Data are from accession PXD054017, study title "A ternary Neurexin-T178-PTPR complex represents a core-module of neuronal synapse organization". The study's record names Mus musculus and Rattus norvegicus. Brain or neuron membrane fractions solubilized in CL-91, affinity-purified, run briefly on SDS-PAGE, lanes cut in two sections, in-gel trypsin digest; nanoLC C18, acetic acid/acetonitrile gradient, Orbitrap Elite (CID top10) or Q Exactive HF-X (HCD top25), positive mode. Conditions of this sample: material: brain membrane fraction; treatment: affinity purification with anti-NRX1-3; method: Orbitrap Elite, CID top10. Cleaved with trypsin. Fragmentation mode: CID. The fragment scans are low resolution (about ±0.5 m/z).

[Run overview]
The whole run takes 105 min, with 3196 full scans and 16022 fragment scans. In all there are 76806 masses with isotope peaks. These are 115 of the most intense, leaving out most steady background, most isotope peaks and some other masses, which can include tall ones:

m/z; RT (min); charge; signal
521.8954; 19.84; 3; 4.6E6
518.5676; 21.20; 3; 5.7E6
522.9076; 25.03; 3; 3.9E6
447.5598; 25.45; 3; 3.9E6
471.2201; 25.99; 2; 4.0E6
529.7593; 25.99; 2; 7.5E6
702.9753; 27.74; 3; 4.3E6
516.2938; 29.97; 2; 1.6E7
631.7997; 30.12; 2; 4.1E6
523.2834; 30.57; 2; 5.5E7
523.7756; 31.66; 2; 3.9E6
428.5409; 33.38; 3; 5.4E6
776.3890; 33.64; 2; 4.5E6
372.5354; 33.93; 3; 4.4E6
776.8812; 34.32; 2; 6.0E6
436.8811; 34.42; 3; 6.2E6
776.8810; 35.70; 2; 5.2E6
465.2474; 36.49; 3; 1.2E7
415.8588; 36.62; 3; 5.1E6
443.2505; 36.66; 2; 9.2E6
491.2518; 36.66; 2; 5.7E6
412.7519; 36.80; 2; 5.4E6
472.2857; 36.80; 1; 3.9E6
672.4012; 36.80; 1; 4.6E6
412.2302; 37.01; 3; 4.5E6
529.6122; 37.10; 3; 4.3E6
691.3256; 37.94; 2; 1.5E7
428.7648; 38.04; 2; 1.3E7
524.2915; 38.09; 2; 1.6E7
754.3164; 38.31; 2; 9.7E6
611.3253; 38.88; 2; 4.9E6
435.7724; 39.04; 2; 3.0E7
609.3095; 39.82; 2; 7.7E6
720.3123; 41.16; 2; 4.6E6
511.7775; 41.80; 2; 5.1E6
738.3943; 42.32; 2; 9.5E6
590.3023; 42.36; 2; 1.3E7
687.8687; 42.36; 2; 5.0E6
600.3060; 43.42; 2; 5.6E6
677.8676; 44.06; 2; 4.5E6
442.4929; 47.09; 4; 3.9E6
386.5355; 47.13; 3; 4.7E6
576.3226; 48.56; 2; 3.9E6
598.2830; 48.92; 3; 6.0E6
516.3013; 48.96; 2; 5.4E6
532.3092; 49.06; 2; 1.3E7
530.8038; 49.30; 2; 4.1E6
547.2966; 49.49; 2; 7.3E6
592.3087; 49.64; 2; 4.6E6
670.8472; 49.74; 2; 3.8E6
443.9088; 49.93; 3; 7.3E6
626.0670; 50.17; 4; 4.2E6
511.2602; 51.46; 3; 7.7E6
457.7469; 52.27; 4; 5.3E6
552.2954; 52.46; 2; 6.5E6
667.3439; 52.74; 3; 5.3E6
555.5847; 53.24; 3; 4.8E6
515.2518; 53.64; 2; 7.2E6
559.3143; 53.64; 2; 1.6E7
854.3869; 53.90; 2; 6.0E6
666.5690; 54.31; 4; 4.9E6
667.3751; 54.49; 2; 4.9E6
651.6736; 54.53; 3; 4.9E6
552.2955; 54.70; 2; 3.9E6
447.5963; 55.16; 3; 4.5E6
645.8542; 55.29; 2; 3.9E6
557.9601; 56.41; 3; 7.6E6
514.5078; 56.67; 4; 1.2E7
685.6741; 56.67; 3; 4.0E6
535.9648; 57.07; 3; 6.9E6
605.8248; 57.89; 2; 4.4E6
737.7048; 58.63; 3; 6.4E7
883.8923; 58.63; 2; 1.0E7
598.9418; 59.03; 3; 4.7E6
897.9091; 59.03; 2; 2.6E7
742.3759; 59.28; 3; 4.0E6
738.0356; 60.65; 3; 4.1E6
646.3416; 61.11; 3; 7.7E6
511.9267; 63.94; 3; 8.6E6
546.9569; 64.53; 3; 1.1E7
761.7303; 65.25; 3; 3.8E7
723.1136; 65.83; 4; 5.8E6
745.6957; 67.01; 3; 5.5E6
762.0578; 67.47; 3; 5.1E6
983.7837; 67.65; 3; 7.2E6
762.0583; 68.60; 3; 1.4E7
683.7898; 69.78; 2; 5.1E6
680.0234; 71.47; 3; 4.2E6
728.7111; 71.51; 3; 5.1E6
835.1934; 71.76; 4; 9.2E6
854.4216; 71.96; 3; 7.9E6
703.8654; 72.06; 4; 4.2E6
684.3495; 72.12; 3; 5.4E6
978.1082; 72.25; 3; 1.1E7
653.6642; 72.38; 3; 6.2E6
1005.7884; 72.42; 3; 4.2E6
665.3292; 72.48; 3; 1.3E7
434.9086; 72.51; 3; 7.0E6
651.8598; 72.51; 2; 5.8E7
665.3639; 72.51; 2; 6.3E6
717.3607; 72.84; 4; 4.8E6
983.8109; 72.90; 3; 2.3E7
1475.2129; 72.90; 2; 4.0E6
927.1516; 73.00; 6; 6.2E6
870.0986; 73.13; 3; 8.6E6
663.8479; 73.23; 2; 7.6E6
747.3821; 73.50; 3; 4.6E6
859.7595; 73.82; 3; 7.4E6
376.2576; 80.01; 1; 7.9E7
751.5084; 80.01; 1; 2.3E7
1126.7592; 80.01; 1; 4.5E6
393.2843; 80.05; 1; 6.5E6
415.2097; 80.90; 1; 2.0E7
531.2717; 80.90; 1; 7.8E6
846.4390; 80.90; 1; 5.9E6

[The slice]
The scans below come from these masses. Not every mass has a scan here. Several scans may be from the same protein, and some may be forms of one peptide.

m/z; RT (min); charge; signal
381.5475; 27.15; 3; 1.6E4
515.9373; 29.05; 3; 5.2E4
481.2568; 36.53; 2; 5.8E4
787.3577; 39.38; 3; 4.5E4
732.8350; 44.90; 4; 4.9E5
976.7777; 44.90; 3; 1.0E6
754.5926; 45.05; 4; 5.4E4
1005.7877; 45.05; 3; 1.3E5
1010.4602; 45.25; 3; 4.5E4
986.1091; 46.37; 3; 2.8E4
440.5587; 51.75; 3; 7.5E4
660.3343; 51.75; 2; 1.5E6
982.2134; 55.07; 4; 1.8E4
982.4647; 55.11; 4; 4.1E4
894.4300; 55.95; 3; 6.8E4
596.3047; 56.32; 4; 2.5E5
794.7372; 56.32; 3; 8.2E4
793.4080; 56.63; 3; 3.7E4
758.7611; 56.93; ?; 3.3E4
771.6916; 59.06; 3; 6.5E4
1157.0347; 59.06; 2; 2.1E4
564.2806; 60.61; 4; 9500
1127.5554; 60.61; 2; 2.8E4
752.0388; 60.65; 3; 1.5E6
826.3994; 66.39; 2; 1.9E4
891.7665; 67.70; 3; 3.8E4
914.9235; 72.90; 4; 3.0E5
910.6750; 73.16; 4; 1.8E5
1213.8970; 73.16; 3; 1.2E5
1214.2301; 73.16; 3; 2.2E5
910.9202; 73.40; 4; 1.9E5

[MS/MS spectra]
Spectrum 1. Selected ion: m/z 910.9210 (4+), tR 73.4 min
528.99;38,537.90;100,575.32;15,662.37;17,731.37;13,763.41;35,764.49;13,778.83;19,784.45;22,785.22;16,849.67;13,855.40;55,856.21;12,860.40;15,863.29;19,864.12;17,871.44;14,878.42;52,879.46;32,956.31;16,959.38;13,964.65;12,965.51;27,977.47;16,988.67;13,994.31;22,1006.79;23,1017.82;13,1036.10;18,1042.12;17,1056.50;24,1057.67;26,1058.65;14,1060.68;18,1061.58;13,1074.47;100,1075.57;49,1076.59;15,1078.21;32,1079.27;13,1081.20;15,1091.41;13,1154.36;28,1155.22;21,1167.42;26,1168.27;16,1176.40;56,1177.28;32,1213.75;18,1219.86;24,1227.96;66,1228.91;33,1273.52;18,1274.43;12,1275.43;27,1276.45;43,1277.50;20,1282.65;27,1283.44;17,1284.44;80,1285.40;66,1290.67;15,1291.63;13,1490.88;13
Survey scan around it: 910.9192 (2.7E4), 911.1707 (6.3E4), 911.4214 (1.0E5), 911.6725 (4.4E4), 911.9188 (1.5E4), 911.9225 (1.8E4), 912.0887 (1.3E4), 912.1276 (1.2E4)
Best hit: TATMLC[+57.0215]AASGNPDPEITWFKDFLPVDTSNNN[+0.9840]GR - 70%; alternatively TATMLC[+57.0215]AASGNPDPEITWFKDFLPVDTSNN[+0.9840]NGR - 15%; alternatively TATMLC[+57.0215]AASGNPDPEITWFKDFLPVDTSN[+0.9840]NNGR - 10%
Marked peaks for the first candidate:
y5 575.32
y6 +S 662.37
y7 +T 763.41
y8 +D 878.42
y9 +V 977.47
y10 +P 1074.47
y10++ 537.90
y16++ 956.31
y17++ +T 1006.79
y20++ +PEI 1176.40
y22+++ +PD 855.40
y27+++ 988.67
y28+++ +C[+57.0215] 1042.12
b13 1290.67
b21++ 1154.36
b22++ +F 1227.96
b23++ +L 1284.44
y8-H2O 860.40
y10-H2O 1056.50
b7-H2O 731.37
y7 isotope 764.49
y8 isotope 879.46
y10 isotope 1075.57
b13 isotope 1291.63

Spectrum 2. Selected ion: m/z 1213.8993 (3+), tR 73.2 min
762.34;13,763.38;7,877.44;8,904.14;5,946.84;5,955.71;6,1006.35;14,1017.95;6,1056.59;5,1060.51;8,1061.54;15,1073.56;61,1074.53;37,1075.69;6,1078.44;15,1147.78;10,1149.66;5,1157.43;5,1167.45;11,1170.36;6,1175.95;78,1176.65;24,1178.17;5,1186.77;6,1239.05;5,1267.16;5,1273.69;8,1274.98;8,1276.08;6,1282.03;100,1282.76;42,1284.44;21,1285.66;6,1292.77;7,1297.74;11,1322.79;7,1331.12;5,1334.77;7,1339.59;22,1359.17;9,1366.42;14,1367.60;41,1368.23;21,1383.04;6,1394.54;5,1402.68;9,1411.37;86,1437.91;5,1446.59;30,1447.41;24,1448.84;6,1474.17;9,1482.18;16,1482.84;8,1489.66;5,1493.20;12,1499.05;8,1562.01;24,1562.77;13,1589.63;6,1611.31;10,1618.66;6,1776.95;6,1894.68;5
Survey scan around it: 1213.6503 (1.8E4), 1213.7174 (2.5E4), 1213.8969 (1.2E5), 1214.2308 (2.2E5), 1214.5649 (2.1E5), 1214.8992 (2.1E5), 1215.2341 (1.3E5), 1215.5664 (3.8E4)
Best hit: TATMLC[+57.0215]AASGNPDPEITWFKDFLPVDTSNNNGR - 90%
Marked peaks:
y7 762.34
y8 +D 877.44
y10 +PV 1073.56
y11 +L 1186.77
y13 +DF 1448.84
y16++ +WFK 955.71
y17++ +T 1006.35
y20++ +PEI 1175.95
y22++ +PD 1282.03
y24++ +GN 1367.60
y26++ +AS 1446.59
y27++ +A 1482.18
y28++ +C[+57.0215] 1562.01
b11 1078.44
b23++ 1284.44
y10-NH3 1056.59
b11-H2O 1060.51
b11-NH3 1061.54
b12-H2O 1157.43
y7 isotope 763.38
y10 isotope 1074.53

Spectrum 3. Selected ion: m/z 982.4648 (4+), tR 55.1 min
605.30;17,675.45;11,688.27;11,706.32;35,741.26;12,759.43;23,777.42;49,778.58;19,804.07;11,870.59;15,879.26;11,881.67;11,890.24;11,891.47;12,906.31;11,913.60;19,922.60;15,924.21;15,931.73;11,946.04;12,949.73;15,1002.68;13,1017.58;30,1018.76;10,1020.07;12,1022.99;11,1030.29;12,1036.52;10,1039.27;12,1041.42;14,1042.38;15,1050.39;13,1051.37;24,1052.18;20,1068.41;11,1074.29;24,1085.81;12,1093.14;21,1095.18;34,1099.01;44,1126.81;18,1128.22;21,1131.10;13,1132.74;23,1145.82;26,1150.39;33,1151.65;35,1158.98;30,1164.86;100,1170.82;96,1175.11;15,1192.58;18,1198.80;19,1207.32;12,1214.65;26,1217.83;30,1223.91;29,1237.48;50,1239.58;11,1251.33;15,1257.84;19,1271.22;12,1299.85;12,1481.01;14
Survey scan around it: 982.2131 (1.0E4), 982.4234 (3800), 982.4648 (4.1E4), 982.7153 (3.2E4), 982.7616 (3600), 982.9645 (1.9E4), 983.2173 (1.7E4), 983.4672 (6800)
Best hit: SESIGGTPIRGALQIEQSEESDQGKYEC[+57.0215]VATNSAGTR isolated at M+1 - 98%
Marked peaks:
y6 605.30
y7 +T 706.32
y8 +A 777.42
y10 +C[+57.0215]V 1036.52
y17++ 922.60
y19++ +EE 1051.37
y20++ +S 1095.18
y21++ +Q 1158.98
y22++ +E 1223.91
y30+++ 1099.01
y32+++ +GT 1151.65
y33+++ +G 1170.82
y35+++ +SI 1237.48
b13 1239.58
b15 +QI 1481.01
b21++ 1085.81
b23++ +DQ 1207.32
b25++ +GK 1299.85
b35+++ 1217.83
y8-H2O 759.43
b20++ or y19-H2O++ 1042.38
y8 isotope 778.58

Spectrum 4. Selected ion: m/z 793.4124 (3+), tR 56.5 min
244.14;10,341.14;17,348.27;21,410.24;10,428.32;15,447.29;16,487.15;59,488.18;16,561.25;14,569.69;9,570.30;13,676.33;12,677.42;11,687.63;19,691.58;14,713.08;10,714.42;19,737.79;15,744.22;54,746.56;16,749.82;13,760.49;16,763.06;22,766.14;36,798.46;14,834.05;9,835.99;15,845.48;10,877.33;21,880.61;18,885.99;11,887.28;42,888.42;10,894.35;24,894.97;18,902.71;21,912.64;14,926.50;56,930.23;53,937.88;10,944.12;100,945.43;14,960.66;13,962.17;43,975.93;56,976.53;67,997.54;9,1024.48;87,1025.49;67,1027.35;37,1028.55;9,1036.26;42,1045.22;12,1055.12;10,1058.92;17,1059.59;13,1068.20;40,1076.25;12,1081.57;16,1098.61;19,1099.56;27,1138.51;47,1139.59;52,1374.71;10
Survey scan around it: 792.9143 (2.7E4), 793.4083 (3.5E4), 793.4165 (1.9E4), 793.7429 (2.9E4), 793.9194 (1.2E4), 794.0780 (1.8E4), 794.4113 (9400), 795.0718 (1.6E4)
Best hit: not identified

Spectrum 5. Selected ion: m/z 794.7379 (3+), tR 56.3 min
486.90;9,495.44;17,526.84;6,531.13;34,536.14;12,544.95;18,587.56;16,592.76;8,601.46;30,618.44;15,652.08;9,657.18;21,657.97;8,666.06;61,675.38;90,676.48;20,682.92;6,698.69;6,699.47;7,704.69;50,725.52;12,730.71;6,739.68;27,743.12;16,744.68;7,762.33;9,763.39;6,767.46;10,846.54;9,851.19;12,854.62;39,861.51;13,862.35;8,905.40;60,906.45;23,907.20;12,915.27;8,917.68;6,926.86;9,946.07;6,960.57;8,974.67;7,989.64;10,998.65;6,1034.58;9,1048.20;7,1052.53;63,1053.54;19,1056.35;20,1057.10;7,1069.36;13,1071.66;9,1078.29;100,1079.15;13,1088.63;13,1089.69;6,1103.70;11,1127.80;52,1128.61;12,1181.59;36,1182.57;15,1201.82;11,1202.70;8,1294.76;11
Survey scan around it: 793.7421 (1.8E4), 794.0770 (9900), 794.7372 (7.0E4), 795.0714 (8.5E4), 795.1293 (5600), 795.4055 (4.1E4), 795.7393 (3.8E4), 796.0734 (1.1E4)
Best hit: KVSNQRFEVIEFDDGSGSVLR - 99%
Marked peaks:
y6 618.44
y7 +G 675.38
y9 +DD 905.40
y10 +F 1052.53
y10++ 526.84
y11 +E 1181.59
y12 +I 1294.76
y17+++ 652.08
y18++ +N 1034.58
y19++ +S 1078.29
y20++ +V 1127.80
b8++ 495.44
b9 +V 1088.63
b9++ 544.95
b10 +I 1201.82
b10++ 601.46
b11++ +E 666.06
b12++ +F 739.68
b14++ +DD 854.62
b18++ 998.65
b19++ +V 1048.20
b9-NH3 1071.66
b16-H2O++ 917.68
b17-H2O++ 946.07
b18-H2O++ or b8 989.64
y7 isotope 676.48
y9 isotope 906.45
y10 isotope 1053.54
b9 isotope 1089.69
y11 isotope 1182.57
b10 isotope 1202.70

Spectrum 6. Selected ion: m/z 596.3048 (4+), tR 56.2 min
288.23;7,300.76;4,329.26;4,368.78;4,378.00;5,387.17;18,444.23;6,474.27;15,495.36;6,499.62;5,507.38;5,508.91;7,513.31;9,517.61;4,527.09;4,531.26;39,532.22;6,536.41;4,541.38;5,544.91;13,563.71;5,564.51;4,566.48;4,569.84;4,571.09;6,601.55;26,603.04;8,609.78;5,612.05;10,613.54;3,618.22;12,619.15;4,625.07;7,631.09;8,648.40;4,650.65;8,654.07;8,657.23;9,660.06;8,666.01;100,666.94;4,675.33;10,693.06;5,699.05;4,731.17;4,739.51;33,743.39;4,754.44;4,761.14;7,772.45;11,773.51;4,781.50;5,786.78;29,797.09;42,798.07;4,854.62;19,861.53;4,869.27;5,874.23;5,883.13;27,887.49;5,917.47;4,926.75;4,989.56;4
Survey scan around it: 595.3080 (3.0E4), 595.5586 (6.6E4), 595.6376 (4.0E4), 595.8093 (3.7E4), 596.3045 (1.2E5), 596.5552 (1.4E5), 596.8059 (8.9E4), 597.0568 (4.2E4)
The same neutral mass as scan 5, in a different charge state and at about the same time. Recurring here: that scan's b9++, b10++, b11++, b12++, b14++, y6 and y7.
Best hit: KVSNQRFEVIEFDDGSGSVLR - 99%
Marked peaks:
y2 +LR 288.23
y3 +V 387.17
y4 +S 474.27
y5 +G 531.26
y6 +S 618.22
y7 +G 675.33
b9++ 544.91
b10++ +I 601.55
b11++ +E 666.01
b12++ +F 739.51
b13++ +D 797.09
b14++ +D 854.62
b15++ +G 883.13
y5-H2O 513.31
y5 isotope 532.22
y6 isotope 619.15

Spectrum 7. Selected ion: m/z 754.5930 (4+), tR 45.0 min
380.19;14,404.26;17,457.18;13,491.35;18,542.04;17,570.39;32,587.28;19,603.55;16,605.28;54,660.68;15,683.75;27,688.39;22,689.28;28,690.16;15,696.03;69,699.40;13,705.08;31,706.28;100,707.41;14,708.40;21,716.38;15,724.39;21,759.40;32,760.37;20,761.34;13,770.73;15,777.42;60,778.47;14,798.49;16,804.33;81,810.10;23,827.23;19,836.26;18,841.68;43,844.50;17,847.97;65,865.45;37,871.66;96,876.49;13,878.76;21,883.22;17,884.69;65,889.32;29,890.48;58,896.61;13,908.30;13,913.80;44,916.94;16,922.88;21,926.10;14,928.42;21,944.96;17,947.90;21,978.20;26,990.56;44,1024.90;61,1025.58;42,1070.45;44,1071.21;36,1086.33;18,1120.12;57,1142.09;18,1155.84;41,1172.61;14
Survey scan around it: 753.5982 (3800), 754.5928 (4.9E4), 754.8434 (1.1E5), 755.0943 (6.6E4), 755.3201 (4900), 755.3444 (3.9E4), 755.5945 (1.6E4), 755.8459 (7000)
Best hit: SGALQIEQSEESDQGKYEC[+57.0215]VATNSAGTR - 99%
Marked peaks:
y4 404.26
y5 +S 491.35
y6 +N 605.28
y7 +T 706.28
y8 +A 777.42
y9 +V 876.49
y16++ 878.76
y17++ +S 922.88
b5 457.18
b6 +I 570.39
b7 +E 699.40
b11 1172.61
b16++ 844.50
b17++ +Y 926.10
b18++ +E 990.56
b19++ +C[+57.0215] 1070.45
b20++ +V 1120.12
b21++ +A 1155.84
y7-H2O 688.39
y7-NH3 689.28
b17-H2O++ 916.94
y24+++ or b9-H2O 896.61
y7-NH3 isotope 690.16
y7 isotope 707.41
y8 isotope 778.47

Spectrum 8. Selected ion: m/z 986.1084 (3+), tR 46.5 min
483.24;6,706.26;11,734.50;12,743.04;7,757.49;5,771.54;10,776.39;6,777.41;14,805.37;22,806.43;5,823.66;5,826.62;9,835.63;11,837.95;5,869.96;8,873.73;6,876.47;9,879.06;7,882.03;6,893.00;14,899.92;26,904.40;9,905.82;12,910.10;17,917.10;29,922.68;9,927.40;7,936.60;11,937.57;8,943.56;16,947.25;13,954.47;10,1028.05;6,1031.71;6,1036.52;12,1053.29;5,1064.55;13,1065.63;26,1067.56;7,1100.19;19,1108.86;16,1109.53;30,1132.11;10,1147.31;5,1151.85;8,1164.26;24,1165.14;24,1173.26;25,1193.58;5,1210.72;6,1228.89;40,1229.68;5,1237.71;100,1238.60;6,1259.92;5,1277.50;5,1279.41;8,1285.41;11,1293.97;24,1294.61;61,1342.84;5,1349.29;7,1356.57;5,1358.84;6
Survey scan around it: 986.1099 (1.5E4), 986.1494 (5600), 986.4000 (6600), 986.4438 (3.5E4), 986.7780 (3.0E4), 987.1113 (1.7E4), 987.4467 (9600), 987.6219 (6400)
Best hit: GALQIEQSEESDQGKYEC[+57.0215]VATNS[+27.9949]AGTR - 40%; alternatively GALQIEQSEESDQGKYEC[+57.0215]VAT[+27.9949]NSAGTR - 25%; alternatively GALQIEQSEESDQGKYEC[+57.0215]VATNSAGT[+27.9949]R - 20%
Marked peaks for the first candidate:
y7 734.50
y8 +A 805.37
y9 +V 904.40
y10 +C[+57.0215] 1064.55
y11 +E 1193.58
y12 +Y 1356.57
y13++ +K 743.04
y14++ +G 771.54
y15++ +Q 835.63
y16++ +D 893.00
y17++ +S 936.60
y19++ +EE 1065.63
y20++ +S 1108.86
y21++ +Q 1173.26
y22++ +E 1237.71
y23++ +I 1293.97
y25+++ +LQ 943.56
b5 483.24
b17++ 947.25
y15-H2O++ 826.62
y20-H2O++ 1100.19
y21-H2O++ 1164.26
b22-H2O++ 1210.72
y8 isotope 806.43

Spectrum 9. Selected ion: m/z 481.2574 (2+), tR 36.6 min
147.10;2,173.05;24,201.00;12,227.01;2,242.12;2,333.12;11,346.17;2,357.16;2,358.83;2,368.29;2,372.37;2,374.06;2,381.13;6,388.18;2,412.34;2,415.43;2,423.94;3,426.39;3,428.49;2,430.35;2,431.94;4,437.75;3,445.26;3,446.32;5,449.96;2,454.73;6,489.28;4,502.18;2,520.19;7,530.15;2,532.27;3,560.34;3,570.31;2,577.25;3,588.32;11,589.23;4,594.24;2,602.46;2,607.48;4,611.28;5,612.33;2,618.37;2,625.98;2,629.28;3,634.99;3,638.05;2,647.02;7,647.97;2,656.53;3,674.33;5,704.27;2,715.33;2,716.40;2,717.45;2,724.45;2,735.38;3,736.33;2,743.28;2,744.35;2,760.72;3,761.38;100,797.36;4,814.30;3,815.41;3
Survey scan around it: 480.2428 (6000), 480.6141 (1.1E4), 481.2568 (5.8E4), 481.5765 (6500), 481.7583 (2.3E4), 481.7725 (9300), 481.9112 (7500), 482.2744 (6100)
Best hit: SISNQVWK - 99%
Marked peaks:
y1 +K 147.10
y2 +W 333.12
y4 +QV 560.34
y5 +N 674.33
y6 +S 761.38
y6++ 381.13
b2 +SI 201.00
b5 +SNQ 530.15
b6 +V 629.28
b7 +W 815.41
b6-H2O 611.28
b7-H2O 797.36
a2 173.05
a5 502.18

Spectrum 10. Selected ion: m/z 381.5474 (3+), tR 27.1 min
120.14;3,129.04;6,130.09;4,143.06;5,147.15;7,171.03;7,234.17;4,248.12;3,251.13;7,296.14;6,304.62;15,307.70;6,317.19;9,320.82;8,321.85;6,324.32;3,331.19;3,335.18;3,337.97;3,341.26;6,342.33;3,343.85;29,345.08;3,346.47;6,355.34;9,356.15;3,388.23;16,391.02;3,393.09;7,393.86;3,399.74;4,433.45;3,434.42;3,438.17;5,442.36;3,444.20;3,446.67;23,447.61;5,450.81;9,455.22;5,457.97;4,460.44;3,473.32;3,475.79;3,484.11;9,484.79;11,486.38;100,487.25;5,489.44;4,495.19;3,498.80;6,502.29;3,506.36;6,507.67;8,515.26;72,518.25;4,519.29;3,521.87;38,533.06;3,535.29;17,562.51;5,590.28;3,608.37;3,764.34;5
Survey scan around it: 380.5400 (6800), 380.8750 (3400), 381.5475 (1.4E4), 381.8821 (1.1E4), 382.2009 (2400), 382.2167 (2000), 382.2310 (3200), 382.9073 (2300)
Best hit: IHKNDFAGLK - 99%
Marked peaks:
y1 +K 147.15
y3 +GL 317.19
y4 +A 388.23
y5 +F 535.29
y7 +ND 764.34
y8++ +K 446.67
y9++ +H 515.26
y9+++ 343.85
b2 +IH 251.13
b5 +KND 608.37
b5++ 304.62
y1-H2O 129.04
imm(F) 120.14

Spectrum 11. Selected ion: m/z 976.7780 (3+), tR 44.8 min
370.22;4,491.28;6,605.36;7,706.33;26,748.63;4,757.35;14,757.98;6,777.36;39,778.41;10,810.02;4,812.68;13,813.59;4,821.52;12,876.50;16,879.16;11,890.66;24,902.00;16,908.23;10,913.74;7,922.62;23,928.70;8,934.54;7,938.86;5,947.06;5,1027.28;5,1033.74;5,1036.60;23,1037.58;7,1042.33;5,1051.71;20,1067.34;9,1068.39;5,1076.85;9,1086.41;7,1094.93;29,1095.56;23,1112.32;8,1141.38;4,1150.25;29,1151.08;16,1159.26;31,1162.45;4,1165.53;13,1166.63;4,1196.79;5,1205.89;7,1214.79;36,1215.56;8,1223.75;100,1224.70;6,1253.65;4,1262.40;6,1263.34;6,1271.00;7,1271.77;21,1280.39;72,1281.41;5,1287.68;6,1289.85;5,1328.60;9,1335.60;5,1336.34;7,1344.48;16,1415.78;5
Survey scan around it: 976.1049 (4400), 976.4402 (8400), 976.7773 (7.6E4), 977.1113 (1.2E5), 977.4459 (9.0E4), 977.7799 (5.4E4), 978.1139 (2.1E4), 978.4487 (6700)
Relative to scan 7, the neutral mass is about 87.03 Da lighter. Shared peaks include scan 7's y5, y6, y7, y8, y9, y16++ and y17++. Moved by the same mass, divided by the ion's charge: that scan's b5 to 370.22 (b4 here), b18++ to 947.06 (b17++ here), b20++ to 1076.85 (b19++ here), b21++ to 1112.32 (b20++ here).
Best hit: GALQIEQSEESDQGKYEC[+57.0215]VATNSAGTR - 99%
Marked peaks:
y5 491.28
y6 +N 605.36
y7 +T 706.33
y8 +A 777.36
y9 +V 876.50
y10 +C[+57.0215] 1036.60
y11 +E 1165.53
y12 +Y 1328.60
y14++ +GK 757.35
y15++ +Q 821.52
y16++ +D 879.16
y17++ +S 922.62
y19++ +EE 1051.71
y20++ +S 1094.93
y21++ +Q 1159.26
y22++ +E 1223.75
y23++ +I 1280.39
y24++ +Q 1344.48
b4 370.22
b12 1287.68
b13 +Q 1415.78
b17++ 947.06
b19++ +C[+57.0215]V 1076.85
b20++ +A 1112.32
b21++ +T 1162.45
y21-H2O++ 1150.25
y22-H2O++ 1214.79
y8 isotope 778.41
y10 isotope 1037.58
y11 isotope 1166.63

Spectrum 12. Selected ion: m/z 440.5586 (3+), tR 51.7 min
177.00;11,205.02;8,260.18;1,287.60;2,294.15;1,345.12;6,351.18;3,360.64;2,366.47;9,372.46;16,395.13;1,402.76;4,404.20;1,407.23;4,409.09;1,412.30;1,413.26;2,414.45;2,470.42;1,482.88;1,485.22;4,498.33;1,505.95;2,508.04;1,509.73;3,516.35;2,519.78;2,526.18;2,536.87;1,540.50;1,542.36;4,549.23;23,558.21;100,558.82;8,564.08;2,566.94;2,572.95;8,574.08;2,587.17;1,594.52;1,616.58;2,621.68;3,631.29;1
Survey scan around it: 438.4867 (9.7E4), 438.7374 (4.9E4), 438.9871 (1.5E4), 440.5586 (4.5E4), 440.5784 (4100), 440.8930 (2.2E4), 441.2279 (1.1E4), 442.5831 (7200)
Best hit: GFPTIDM[+15.9949]GPQLK - 99%
Marked peaks:
y4 485.22
y5 +G 542.36
y6++ +M[+15.9949] 345.12
y7++ +D 402.76
y9++ +TI 509.73
y10++ +P 558.21
b2 +GF 205.02
b5 +PTI 516.35
y10-H2O++ 549.23
a2 177.00

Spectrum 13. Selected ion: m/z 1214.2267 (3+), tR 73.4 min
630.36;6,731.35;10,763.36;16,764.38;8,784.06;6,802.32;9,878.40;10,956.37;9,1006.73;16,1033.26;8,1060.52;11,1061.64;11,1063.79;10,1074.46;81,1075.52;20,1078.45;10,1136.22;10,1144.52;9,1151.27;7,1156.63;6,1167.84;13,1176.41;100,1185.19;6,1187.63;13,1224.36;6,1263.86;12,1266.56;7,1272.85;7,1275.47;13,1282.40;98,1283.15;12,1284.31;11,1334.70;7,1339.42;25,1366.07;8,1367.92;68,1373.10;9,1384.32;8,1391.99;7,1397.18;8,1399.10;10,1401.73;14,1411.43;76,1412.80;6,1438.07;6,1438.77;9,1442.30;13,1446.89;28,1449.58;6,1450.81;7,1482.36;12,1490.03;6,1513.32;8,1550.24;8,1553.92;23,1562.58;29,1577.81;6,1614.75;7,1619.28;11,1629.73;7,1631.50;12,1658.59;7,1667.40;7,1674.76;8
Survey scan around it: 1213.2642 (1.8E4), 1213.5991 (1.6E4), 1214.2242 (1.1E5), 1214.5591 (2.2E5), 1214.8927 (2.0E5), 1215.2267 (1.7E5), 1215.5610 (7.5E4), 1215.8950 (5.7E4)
Compared with scan 2, this peptide measures about 0.98 Da heavier. The peaks in common include that scan's b11, y17++, y20++, y22++, y24++, y26++ and y27++.
Best hit: TATMLC[+57.0215]AASGNPDPEITWFKDFLPVDTSNNN[+0.9840]GR - 65%; alternatively TATMLC[+57.0215]AASGNPDPEITWFKDFLPVDTSNN[+0.9840]NGR - 15%; alternatively TATMLC[+57.0215]AASGNPDPEITWFKDFLPVDTSN[+0.9840]NNGR - 15%
Marked peaks for the first candidate:
y7 763.36
y8 +D 878.40
y10 +PV 1074.46
y11 +L 1187.63
y12 +F 1334.70
y13 +D 1449.58
y14 +K 1577.81
y16++ +WF 956.37
y17++ +T 1006.73
y20++ +PEI 1176.41
y22++ +PD 1282.40
y23++ +N 1339.42
y24++ +G 1367.92
y25++ +S 1411.43
y26++ +A 1446.89
y27++ +A 1482.36
y28++ +C[+57.0215] 1562.58
b11 1078.45
b16 1629.73
b7-H2O 731.35
b8-H2O 802.32
b11-H2O 1060.52
b25-H2O++ 1373.10
y7 isotope 764.38
y10 isotope 1075.52

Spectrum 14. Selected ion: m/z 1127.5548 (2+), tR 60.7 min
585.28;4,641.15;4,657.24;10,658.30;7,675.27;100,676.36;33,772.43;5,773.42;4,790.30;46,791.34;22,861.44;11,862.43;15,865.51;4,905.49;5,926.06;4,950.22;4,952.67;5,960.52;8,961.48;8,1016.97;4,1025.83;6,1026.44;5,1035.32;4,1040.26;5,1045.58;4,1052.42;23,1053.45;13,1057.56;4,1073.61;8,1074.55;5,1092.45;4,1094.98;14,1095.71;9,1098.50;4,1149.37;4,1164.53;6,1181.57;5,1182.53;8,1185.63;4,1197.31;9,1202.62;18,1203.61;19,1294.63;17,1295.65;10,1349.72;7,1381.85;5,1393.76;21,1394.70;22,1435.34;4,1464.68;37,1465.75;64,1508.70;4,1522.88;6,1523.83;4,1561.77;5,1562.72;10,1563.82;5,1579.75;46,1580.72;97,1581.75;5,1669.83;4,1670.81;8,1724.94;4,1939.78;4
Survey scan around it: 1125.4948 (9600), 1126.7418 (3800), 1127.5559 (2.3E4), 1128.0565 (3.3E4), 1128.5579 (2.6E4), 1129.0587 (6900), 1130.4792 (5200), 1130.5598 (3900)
Compared with scan 5, this peptide measures about 128.10 Da lighter. Shared peaks include scan 5's y7, y9, y10, y11 and y12. Moved by the same mass: that scan's b9 to 960.52 (b8 here), b10 to 1073.61 (b9 here).
Best hit: VSNQRFEVIEFDDGSGSVLR - 99%
Marked peaks:
y7 675.27
y8 +D 790.30
y9 +D 905.49
y10 +F 1052.42
y11 +E 1181.57
y12 +I 1294.63
y13 +V 1393.76
y14 +E 1522.88
y15 +F 1669.83
b5 585.28
b7 +FE 861.44
b8 +V 960.52
b9 +I 1073.61
b10 +E 1202.62
b11 +F 1349.72
b12 +D 1464.68
b13 +D 1579.75
b15++ +GS 862.43
y8-H2O 772.43
y11-NH3 1164.53
b10-NH3 1185.63
b13-H2O 1561.77
b13-NH3 1562.72
a9 1045.58
y7 isotope 676.36
y8 isotope 791.34
y10 isotope 1053.45
b9 isotope 1074.55
y12 isotope 1295.65
y13 isotope 1394.70
y14 isotope 1523.83
b13-NH3 isotope 1563.82

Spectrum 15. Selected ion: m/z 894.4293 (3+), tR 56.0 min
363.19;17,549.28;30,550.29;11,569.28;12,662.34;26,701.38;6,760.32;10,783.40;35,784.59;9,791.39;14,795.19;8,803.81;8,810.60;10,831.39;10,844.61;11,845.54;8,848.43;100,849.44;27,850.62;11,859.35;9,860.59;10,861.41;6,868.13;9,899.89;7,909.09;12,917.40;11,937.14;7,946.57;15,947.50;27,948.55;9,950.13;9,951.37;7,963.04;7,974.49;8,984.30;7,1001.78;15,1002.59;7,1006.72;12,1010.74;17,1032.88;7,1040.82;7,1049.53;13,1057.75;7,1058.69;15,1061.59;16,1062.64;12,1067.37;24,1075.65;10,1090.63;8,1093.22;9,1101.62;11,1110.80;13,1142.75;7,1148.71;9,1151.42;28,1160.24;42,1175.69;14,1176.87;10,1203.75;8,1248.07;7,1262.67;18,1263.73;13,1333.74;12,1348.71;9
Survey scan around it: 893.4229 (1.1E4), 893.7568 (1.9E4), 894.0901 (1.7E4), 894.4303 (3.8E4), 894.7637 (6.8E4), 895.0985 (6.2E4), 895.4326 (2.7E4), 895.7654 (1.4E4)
Best hit: TPRDEAIYEC[+71.0371]VASNNVGEISVSTR - 70%
Marked peaks:
y3 +STR 363.19
y5 +SV 549.28
y6 +I 662.34
y7 +E 791.39
y8 +G 848.43
y9 +V 947.50
y10 +N 1061.59
y11 +N 1175.69
y12 +S 1262.67
y13 +A 1333.74
y15++ +C[+71.0371]V 803.81
y17++ +YE 950.13
y18++ +I 1006.72
b7 783.40
b11 1348.71
b15++ 868.13
b16++ +V 917.40
b18++ +GE 1010.74
b20++ +IS 1110.80
b21++ +V 1160.24
b22++ +S 1203.75
y8-NH3 831.39
b12-H2O++ 701.38
b17-H2O++ 937.14
b20-H2O++ 1101.62
y5 isotope 550.29
b7 isotope 784.59
y8 isotope 849.44
y9 isotope 948.55
y10 isotope 1062.64
y11 isotope 1176.87
y12 isotope 1263.73

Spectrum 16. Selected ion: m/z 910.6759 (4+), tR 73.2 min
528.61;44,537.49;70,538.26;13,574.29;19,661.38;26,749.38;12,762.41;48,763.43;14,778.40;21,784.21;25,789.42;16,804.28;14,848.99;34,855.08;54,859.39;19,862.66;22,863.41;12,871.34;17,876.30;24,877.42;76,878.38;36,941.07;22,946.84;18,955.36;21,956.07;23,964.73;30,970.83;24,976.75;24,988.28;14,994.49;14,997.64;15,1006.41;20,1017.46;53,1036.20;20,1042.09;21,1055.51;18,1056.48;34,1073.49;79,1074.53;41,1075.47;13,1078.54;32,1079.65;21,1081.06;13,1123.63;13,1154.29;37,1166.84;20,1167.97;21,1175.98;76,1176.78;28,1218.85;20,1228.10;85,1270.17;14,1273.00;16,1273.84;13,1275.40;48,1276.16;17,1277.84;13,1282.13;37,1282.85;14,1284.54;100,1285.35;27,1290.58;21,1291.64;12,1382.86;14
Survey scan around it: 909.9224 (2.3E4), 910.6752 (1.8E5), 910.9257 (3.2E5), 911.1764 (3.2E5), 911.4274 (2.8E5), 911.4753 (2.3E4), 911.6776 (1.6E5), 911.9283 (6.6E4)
Same neutral mass as scan 2, in a different charge state and at about the same time. Recurring here: scan 2's b11, b23++, y7, y8, y10 and y20++.
Best hit: TATMLC[+57.0215]AASGNPDPEITWFKDFLPVDTSNNNGR - 99%
Marked peaks:
y5 574.29
y6 +S 661.38
y7 +T 762.41
y8 +D 877.42
y10 +PV 1073.49
y10++ 537.49
y15++ 862.66
y20++ 1175.98
y22+++ +PD 855.08
b7 749.38
b11 1078.54
b13 +PD 1290.58
b21++ 1154.29
b23++ +FL 1284.54
y8-H2O 859.39
y10-H2O 1055.51
b23-H2O++ 1275.40
y7 isotope 763.43
y8 isotope 878.38
y10 isotope 1074.53
b11 isotope 1079.65
b13 isotope 1291.64

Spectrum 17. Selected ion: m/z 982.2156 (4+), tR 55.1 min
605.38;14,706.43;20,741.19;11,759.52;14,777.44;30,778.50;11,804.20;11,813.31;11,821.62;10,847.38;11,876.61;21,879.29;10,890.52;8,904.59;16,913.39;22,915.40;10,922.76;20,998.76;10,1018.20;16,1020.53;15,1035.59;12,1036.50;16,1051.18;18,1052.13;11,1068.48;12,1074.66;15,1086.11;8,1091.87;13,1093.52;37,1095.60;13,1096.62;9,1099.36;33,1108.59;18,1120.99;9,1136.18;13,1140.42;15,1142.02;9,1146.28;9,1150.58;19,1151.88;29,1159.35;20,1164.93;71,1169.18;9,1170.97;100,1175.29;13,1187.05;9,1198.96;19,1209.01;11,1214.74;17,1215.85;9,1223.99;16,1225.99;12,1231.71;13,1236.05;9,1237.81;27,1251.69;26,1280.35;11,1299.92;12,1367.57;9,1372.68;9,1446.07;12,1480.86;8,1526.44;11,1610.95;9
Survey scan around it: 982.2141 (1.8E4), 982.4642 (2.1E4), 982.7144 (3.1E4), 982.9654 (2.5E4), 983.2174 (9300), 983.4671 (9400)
Compared with scan 11, this peptide measures about 997.52 Da heavier. Shared peaks include that scan's y6, y7, y8, y9, y10, y15++, y21++ and y22++. Moved by the same mass, divided by the ion's charge: scan 11's b17++ to 1446.07 (b27++ here), b20++ to 1610.95 (b30++ here).
Best hit: SESIGGTPIRGALQIEQSEESDQGKYEC[+57.0215]VATNSAGTR - 99%
Marked peaks:
y6 605.38
y7 +T 706.43
y8 +A 777.44
y9 +V 876.61
y10 +C[+57.0215] 1036.50
y15++ 821.62
y21++ 1159.35
y22++ +E 1223.99
y30+++ 1099.36
y32+++ +GT 1151.88
y33+++ +G 1170.97
b10 998.76
b15 1480.86
b15++ 741.19
b25++ 1299.92
b27++ +YE 1446.07
b30++ +C[+57.0215]VA 1610.95
y8-H2O 759.52
b12-H2O 1108.59
y8 isotope 778.50

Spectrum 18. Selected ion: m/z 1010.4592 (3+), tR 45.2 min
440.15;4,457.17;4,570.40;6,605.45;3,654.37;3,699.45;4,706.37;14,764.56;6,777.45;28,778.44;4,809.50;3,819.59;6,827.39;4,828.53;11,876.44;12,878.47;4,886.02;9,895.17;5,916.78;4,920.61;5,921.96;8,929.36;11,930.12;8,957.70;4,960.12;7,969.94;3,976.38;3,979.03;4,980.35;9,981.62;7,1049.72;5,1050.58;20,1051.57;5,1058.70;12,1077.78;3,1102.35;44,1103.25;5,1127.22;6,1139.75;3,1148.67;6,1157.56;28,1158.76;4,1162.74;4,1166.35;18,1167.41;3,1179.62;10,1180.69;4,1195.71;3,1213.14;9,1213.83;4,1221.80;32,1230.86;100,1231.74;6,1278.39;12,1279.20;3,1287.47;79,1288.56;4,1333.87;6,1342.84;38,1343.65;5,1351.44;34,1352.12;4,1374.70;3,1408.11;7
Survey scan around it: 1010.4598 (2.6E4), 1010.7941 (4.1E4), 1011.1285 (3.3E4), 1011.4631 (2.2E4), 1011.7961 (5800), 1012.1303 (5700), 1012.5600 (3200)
Against scan 7, the neutral mass is about 14.01 Da heavier. Shared peaks include that scan's b6, b7, y6, y7, y8 and y9. Moved by the same mass, divided by the ion's charge: that scan's b20++ to 1127.22, y16++ to 886.02.
Best hit: SGALQIEQSEESDQGKYEC[+71.0371]VATNSAGTR - 75%
Marked peaks:
y6 605.45
y7 +T 706.37
y8 +A 777.45
y9 +V 876.44
y10 +C[+71.0371] 1050.58
y11 +E 1179.62
y14++ +GKY 764.56
y15++ +Q 828.53
y16++ +D 886.02
y17++ +S 929.36
y19++ +EE 1058.70
y20++ +S 1102.35
y21++ +Q 1166.35
y22++ +E 1230.86
y23++ +I 1287.47
y24++ +Q 1351.44
b6 570.40
b7 +E 699.45
b8 +Q 827.39
b13 1374.70
b20++ 1127.22
b22++ +AT 1213.14
y22-H2O++ 1221.80
y23-H2O++ 1278.39
b8-H2O 809.50
y8 isotope 778.44
y10 isotope 1051.57
y11 isotope 1180.69

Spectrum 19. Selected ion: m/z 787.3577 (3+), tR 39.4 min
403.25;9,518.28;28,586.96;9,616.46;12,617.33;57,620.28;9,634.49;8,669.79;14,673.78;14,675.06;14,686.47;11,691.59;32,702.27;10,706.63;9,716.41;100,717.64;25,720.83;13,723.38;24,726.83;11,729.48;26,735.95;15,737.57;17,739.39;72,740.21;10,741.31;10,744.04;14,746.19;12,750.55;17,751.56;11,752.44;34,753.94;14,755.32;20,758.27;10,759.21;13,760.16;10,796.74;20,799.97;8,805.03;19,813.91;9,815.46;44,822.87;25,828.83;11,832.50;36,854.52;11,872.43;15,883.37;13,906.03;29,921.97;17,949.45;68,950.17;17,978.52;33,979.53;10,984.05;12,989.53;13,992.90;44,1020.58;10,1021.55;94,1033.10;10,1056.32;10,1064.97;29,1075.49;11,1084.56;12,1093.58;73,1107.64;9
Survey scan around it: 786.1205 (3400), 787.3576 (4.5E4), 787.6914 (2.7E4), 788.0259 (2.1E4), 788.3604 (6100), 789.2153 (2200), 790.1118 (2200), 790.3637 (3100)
Best hit: SSGSGSSM[+15.9949]ADERVDYVVVDQQK - 99%
Marked peaks:
y3 +QQK 403.25
y4 +D 518.28
y5 +V 617.33
y6 +V 716.41
y7 +V 815.46
y8 +Y 978.52
y9 +D 1093.58
y11++ +RV 675.06
y12++ +E 739.39
y14++ +AD 832.50
y15++ +M[+15.9949] 906.03
y16++ +S 949.45
y17++ +S 992.90
y18++ +G 1021.55
y19++ +S 1064.97
b10 883.37
b13++ +ERV 634.49
b14++ +D 691.59
b16++ +YV 822.87
b17++ +V 872.43
b18++ +V 921.97
b21++ +DQQ 1107.64

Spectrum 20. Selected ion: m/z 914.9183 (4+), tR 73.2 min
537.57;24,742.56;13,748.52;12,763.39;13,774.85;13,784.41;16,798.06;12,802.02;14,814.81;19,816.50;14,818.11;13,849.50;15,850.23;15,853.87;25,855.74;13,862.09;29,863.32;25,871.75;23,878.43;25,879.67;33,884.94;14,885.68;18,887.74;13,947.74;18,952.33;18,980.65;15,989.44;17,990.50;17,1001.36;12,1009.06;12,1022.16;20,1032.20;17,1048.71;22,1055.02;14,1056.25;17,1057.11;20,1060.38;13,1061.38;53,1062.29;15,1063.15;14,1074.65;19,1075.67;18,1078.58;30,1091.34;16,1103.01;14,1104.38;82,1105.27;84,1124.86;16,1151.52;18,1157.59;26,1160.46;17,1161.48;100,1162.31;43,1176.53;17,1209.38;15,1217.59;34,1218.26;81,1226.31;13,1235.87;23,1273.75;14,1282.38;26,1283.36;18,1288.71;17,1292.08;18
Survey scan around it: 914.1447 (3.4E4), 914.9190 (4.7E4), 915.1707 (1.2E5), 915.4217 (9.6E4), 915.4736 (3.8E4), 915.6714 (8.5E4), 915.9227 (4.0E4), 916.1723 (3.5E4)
Best hit: unidentified

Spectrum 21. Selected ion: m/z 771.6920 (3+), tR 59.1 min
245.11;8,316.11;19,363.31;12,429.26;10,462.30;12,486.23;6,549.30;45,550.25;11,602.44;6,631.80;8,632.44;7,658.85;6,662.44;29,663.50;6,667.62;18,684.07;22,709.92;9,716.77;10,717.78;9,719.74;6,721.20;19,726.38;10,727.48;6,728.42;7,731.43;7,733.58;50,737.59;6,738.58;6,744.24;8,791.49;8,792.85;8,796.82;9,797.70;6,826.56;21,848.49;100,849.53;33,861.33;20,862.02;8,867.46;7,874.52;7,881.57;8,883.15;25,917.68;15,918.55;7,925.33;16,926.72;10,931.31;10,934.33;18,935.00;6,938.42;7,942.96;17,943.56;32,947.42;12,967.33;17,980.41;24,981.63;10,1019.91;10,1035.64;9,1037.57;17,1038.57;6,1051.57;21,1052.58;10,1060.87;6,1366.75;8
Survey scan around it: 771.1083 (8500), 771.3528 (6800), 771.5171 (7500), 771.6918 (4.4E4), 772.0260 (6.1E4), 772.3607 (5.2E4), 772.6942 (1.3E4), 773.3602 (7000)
Best hit: DEAIYEC[+57.0215]VASNNVGEISVSTR - 99%
Marked peaks:
y3 +STR 363.31
y4 +V 462.30
y5 +S 549.30
y6 +I 662.44
y7 +E 791.49
y8 +G 848.49
y9 +V 947.42
y12++ +SNN 631.80
y13++ +A 667.62
y14++ +V 716.77
y15++ +C[+57.0215] 796.82
y16++ +E 861.33
y17++ +Y 942.96
b2 +DE 245.11
b3 +A 316.11
b4 +I 429.26
b6 +YE 721.20
b8 +C[+57.0215]V 980.41
b9 +A 1051.57
b12 +SNN 1366.75
b12++ 684.07
b13++ +V 733.58
b15++ +GE 826.56
b16++ +I 883.15
b17++ +S 926.72
b19++ +VS 1019.91
b17-H2O++ 917.68
y5 isotope 550.25
y6 isotope 663.50
y8 isotope 849.53
b9 isotope 1052.58

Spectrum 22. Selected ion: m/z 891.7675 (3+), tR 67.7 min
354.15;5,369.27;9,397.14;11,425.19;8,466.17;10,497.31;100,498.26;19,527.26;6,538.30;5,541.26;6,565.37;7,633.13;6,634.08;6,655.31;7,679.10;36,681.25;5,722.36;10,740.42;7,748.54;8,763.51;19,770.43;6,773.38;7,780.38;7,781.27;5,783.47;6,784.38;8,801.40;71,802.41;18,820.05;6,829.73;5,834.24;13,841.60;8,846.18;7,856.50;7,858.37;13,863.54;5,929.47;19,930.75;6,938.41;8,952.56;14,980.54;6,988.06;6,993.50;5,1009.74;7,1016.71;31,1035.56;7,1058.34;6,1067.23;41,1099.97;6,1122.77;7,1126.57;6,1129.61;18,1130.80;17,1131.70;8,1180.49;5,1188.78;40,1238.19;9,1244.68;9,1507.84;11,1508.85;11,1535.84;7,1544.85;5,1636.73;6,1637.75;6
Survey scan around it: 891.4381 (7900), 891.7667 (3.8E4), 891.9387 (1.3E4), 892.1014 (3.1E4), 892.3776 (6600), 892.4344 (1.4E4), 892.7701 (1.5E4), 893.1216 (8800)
Best hit: TPVDQTGVS[+27.9949]GGVASFIC[+57.0215]QATGDPRPK - 35%
Marked peaks:
y4 497.31
y7 +TGD 770.43
y8 +A 841.60
y10 +C[+57.0215]Q 1129.61
y10++ 565.37
y18++ 938.41
y19++ +V 988.06
y20++ +G 1016.71
y21++ +T 1067.23
y23++ +DQ 1188.78
y24++ +V 1238.19
y25+++ +P 858.37
b5 541.26
b12 1126.57
b16 1544.85
y18-H2O++ 929.47
y22-H2O+++ 748.54
b7-H2O 681.25
b8-H2O 780.38
y4 isotope 498.26

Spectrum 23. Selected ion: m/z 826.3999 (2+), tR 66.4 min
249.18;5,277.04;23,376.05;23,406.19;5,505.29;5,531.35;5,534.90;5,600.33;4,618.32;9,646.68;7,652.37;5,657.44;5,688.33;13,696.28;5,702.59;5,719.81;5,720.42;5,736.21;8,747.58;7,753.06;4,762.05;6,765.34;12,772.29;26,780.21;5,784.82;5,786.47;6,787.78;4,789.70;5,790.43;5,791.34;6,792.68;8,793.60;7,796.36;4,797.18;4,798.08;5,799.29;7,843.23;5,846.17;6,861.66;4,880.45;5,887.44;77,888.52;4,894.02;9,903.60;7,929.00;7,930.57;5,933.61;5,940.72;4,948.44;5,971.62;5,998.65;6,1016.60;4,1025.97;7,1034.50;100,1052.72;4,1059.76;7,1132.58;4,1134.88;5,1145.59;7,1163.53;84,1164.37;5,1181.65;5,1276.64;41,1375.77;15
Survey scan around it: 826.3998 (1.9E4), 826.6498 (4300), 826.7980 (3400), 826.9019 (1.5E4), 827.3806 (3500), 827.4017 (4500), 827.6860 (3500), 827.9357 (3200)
Best hit: FEVIEFDDGS[-18.0106]GSVLR - 75%; alternatively FEVIEFDDGSGS[-18.0106]VLR - 10%
Marked peaks for the first candidate:
y5 531.35
y7 +GS[-18.0106] 657.44
y8 +D 772.29
y9 +D 887.44
y10 +F 1034.50
y11 +E 1163.53
y12 +I 1276.64
y13 +V 1375.77
y13++ 688.33
y14++ +E 753.06
b2 +FE 277.04
b3 +V 376.05
b5 +IE 618.32
b6 +F 765.34
b7 +D 880.45
y11-H2O 1145.59
a2 249.18
y9 isotope 888.52
y11 isotope 1164.37

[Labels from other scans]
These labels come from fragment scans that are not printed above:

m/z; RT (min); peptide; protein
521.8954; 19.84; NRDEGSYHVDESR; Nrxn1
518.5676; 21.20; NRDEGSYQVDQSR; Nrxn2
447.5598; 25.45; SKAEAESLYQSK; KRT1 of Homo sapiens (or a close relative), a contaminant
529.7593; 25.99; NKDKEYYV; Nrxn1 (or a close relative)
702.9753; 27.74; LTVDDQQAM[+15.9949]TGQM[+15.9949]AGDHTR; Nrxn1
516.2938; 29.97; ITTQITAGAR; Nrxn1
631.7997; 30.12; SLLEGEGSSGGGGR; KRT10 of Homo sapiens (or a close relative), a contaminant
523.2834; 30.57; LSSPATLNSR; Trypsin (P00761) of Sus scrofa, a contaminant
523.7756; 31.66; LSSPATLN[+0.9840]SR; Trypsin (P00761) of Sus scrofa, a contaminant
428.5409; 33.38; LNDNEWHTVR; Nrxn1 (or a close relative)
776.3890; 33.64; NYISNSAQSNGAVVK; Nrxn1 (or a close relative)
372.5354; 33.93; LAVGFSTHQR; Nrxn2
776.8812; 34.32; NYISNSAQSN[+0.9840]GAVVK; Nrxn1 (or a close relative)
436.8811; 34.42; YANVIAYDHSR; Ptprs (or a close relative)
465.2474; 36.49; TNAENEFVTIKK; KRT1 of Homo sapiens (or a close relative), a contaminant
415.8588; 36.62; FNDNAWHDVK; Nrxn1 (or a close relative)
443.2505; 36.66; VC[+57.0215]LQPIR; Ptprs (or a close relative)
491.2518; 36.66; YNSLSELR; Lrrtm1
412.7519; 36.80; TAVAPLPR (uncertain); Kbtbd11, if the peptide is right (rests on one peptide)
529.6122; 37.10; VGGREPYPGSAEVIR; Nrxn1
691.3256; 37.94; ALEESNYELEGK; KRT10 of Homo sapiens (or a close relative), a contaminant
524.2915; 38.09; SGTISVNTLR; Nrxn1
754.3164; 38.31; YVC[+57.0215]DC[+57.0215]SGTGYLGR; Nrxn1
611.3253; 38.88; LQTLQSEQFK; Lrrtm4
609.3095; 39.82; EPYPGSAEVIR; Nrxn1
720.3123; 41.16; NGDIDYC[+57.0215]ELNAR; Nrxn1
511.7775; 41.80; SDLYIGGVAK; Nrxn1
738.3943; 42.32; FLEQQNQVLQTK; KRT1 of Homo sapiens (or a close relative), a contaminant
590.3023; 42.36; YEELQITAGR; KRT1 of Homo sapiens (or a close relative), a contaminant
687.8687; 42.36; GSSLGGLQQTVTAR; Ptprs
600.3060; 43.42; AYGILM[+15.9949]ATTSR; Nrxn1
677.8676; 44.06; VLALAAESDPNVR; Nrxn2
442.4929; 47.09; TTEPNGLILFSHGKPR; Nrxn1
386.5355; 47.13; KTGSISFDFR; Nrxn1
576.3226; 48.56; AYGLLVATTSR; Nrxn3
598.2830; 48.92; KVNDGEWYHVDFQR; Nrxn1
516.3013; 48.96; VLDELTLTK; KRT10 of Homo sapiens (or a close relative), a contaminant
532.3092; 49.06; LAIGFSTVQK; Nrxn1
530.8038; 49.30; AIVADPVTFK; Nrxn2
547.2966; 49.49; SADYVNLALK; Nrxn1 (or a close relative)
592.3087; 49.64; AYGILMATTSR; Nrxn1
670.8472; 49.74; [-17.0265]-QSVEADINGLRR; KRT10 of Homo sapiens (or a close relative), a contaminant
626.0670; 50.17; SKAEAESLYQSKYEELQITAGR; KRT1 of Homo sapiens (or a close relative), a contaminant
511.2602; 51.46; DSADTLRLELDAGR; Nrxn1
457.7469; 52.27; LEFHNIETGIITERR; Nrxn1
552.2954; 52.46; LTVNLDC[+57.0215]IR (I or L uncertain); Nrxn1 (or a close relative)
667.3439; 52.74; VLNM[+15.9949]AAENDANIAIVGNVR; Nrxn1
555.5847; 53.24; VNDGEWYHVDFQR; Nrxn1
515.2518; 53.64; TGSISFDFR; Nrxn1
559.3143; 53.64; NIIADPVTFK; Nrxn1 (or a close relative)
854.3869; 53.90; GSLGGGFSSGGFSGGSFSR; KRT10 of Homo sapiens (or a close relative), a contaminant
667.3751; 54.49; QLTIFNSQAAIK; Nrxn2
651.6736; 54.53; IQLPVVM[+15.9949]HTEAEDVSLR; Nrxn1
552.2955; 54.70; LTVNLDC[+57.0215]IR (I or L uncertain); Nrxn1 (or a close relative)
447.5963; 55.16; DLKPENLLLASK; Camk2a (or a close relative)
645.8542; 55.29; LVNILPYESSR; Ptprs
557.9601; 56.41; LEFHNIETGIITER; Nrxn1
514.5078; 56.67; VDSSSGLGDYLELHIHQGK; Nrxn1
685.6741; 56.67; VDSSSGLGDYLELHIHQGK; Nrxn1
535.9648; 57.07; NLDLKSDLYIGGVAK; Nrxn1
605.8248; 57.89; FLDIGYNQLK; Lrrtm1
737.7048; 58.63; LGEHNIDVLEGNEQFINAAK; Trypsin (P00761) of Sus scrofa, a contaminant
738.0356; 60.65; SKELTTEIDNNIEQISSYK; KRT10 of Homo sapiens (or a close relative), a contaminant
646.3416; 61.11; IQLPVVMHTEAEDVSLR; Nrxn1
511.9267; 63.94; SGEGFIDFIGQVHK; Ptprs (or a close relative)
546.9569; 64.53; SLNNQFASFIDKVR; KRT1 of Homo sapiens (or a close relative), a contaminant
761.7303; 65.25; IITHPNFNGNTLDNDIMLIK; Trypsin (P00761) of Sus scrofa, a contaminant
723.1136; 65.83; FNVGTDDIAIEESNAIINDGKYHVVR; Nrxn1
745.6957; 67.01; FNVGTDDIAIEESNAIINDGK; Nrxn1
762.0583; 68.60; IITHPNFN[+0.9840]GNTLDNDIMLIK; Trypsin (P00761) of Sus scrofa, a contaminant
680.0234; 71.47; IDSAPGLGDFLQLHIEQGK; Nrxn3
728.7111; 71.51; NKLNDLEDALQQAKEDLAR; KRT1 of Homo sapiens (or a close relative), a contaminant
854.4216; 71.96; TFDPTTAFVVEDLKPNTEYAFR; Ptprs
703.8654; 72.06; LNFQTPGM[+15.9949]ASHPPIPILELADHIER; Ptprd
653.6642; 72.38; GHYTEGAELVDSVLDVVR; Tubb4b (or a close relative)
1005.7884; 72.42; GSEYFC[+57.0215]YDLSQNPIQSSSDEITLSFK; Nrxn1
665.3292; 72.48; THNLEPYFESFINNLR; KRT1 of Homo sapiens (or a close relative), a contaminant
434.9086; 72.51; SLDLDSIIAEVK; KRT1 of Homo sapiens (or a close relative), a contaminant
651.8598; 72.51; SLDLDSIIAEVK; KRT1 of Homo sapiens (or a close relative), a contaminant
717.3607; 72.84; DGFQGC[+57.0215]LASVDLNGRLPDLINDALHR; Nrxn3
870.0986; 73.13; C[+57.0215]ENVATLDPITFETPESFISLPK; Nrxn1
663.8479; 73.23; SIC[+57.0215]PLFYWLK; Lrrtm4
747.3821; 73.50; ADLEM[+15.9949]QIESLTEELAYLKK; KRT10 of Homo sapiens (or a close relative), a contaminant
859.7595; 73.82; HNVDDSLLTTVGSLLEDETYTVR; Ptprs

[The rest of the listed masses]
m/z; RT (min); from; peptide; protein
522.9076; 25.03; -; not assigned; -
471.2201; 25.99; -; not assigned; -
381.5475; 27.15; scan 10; IHKNDFAGLK; Slit1
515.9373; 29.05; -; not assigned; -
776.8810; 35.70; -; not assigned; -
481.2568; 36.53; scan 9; SISNQVWK; Trpm3 (or a close relative)
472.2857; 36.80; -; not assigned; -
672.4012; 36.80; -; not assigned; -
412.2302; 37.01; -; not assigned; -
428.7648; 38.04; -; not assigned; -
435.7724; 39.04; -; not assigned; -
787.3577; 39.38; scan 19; SSGSGSSM[+15.9949]ADERVDYVVVDQQK; Gab1
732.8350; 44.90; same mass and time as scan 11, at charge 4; GALQIEQSEESDQGKYEC[+57.0215]VATNSAGTR; Ptprd
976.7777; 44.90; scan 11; GALQIEQSEESDQGKYEC[+57.0215]VATNSAGTR; Ptprd
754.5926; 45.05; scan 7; SGALQIEQSEESDQGKYEC[+57.0215]VATNSAGTR; a variant or close relative of Ptprd
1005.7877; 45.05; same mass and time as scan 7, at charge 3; SGALQIEQSEESDQGKYEC[+57.0215]VATNSAGTR; a variant or close relative of Ptprd
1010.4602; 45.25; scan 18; SGALQIEQSEESDQGKYEC[+71.0371]VATNSAGTR (uncertain); a variant or close relative of Ptprd, if the peptide is right
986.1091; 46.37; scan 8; GALQIEQSEESDQGKYEC[+57.0215]VATNS[+27.9949]AGTR (site uncertain); Ptprd
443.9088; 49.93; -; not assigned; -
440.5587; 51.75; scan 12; GFPTIDM[+15.9949]GPQLK; Ptprd (or a close relative)
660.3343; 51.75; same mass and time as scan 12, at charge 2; GFPTIDM[+15.9949]GPQLK; Ptprd (or a close relative)
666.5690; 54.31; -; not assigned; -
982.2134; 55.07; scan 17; SESIGGTPIRGALQIEQSEESDQGKYEC[+57.0215]VATNSAGTR; Ptprd
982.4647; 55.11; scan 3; SESIGGTPIRGALQIEQSEESDQGKYEC[+57.0215]VATNSAGTR isolated at M+1; Ptprd
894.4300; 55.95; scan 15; TPRDEAIYEC[+71.0371]VASNNVGEISVSTR (uncertain); Ptprd, if the peptide is right
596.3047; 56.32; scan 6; KVSNQRFEVIEFDDGSGSVLR; Ptprd
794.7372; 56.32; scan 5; KVSNQRFEVIEFDDGSGSVLR; Ptprd
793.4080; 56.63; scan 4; not assigned; -
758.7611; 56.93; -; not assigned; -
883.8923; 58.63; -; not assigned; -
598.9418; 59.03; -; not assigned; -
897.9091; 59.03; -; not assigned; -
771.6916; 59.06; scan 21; DEAIYEC[+57.0215]VASNNVGEISVSTR; Ptprd
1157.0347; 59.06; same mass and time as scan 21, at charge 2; DEAIYEC[+57.0215]VASNNVGEISVSTR; Ptprd
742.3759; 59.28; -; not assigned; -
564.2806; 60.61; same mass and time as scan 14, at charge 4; VSNQRFEVIEFDDGSGSVLR; Ptprd
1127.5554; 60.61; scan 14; VSNQRFEVIEFDDGSGSVLR; Ptprd
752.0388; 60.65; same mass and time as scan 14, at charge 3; VSNQRFEVIEFDDGSGSVLR; Ptprd
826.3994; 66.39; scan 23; FEVIEFDDGS[-18.0106]GSVLR (site uncertain); Ptprd
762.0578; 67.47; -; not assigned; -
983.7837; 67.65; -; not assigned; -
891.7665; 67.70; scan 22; TPVDQTGVS[+27.9949]GGVASFIC[+57.0215]QATGDPRPK (only a guess); Ptprd, if the peptide is right
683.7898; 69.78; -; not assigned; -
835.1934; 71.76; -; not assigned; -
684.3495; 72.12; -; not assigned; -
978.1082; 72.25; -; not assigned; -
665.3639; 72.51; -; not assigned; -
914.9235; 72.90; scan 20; not assigned; -
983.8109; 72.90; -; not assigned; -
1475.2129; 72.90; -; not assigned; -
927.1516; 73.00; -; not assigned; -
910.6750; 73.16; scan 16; TATMLC[+57.0215]AASGNPDPEITWFKDFLPVDTSNNNGR; Ptprd
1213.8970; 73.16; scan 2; TATMLC[+57.0215]AASGNPDPEITWFKDFLPVDTSNNNGR; Ptprd
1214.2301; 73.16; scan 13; TATMLC[+57.0215]AASGNPDPEITWFKDFLPVDTSNNN[+0.9840]GR (site uncertain); Ptprd
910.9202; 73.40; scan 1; TATMLC[+57.0215]AASGNPDPEITWFKDFLPVDTSNNN[+0.9840]GR (site uncertain); Ptprd
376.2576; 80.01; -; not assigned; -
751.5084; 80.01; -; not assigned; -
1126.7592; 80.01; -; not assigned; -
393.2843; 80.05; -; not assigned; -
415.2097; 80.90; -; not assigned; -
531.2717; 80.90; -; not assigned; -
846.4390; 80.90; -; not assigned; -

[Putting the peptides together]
- Scans 1, 2, 3, 5, 6, 7, 8, 11, 12, 13, 14, 16, 17, 21 and 23: 9 peptides of Receptor-type tyrosine-protein phosphatase delta (Ptprd, Q64487) or of its close relatives. Scans 15, 18 and 22 may belong here too.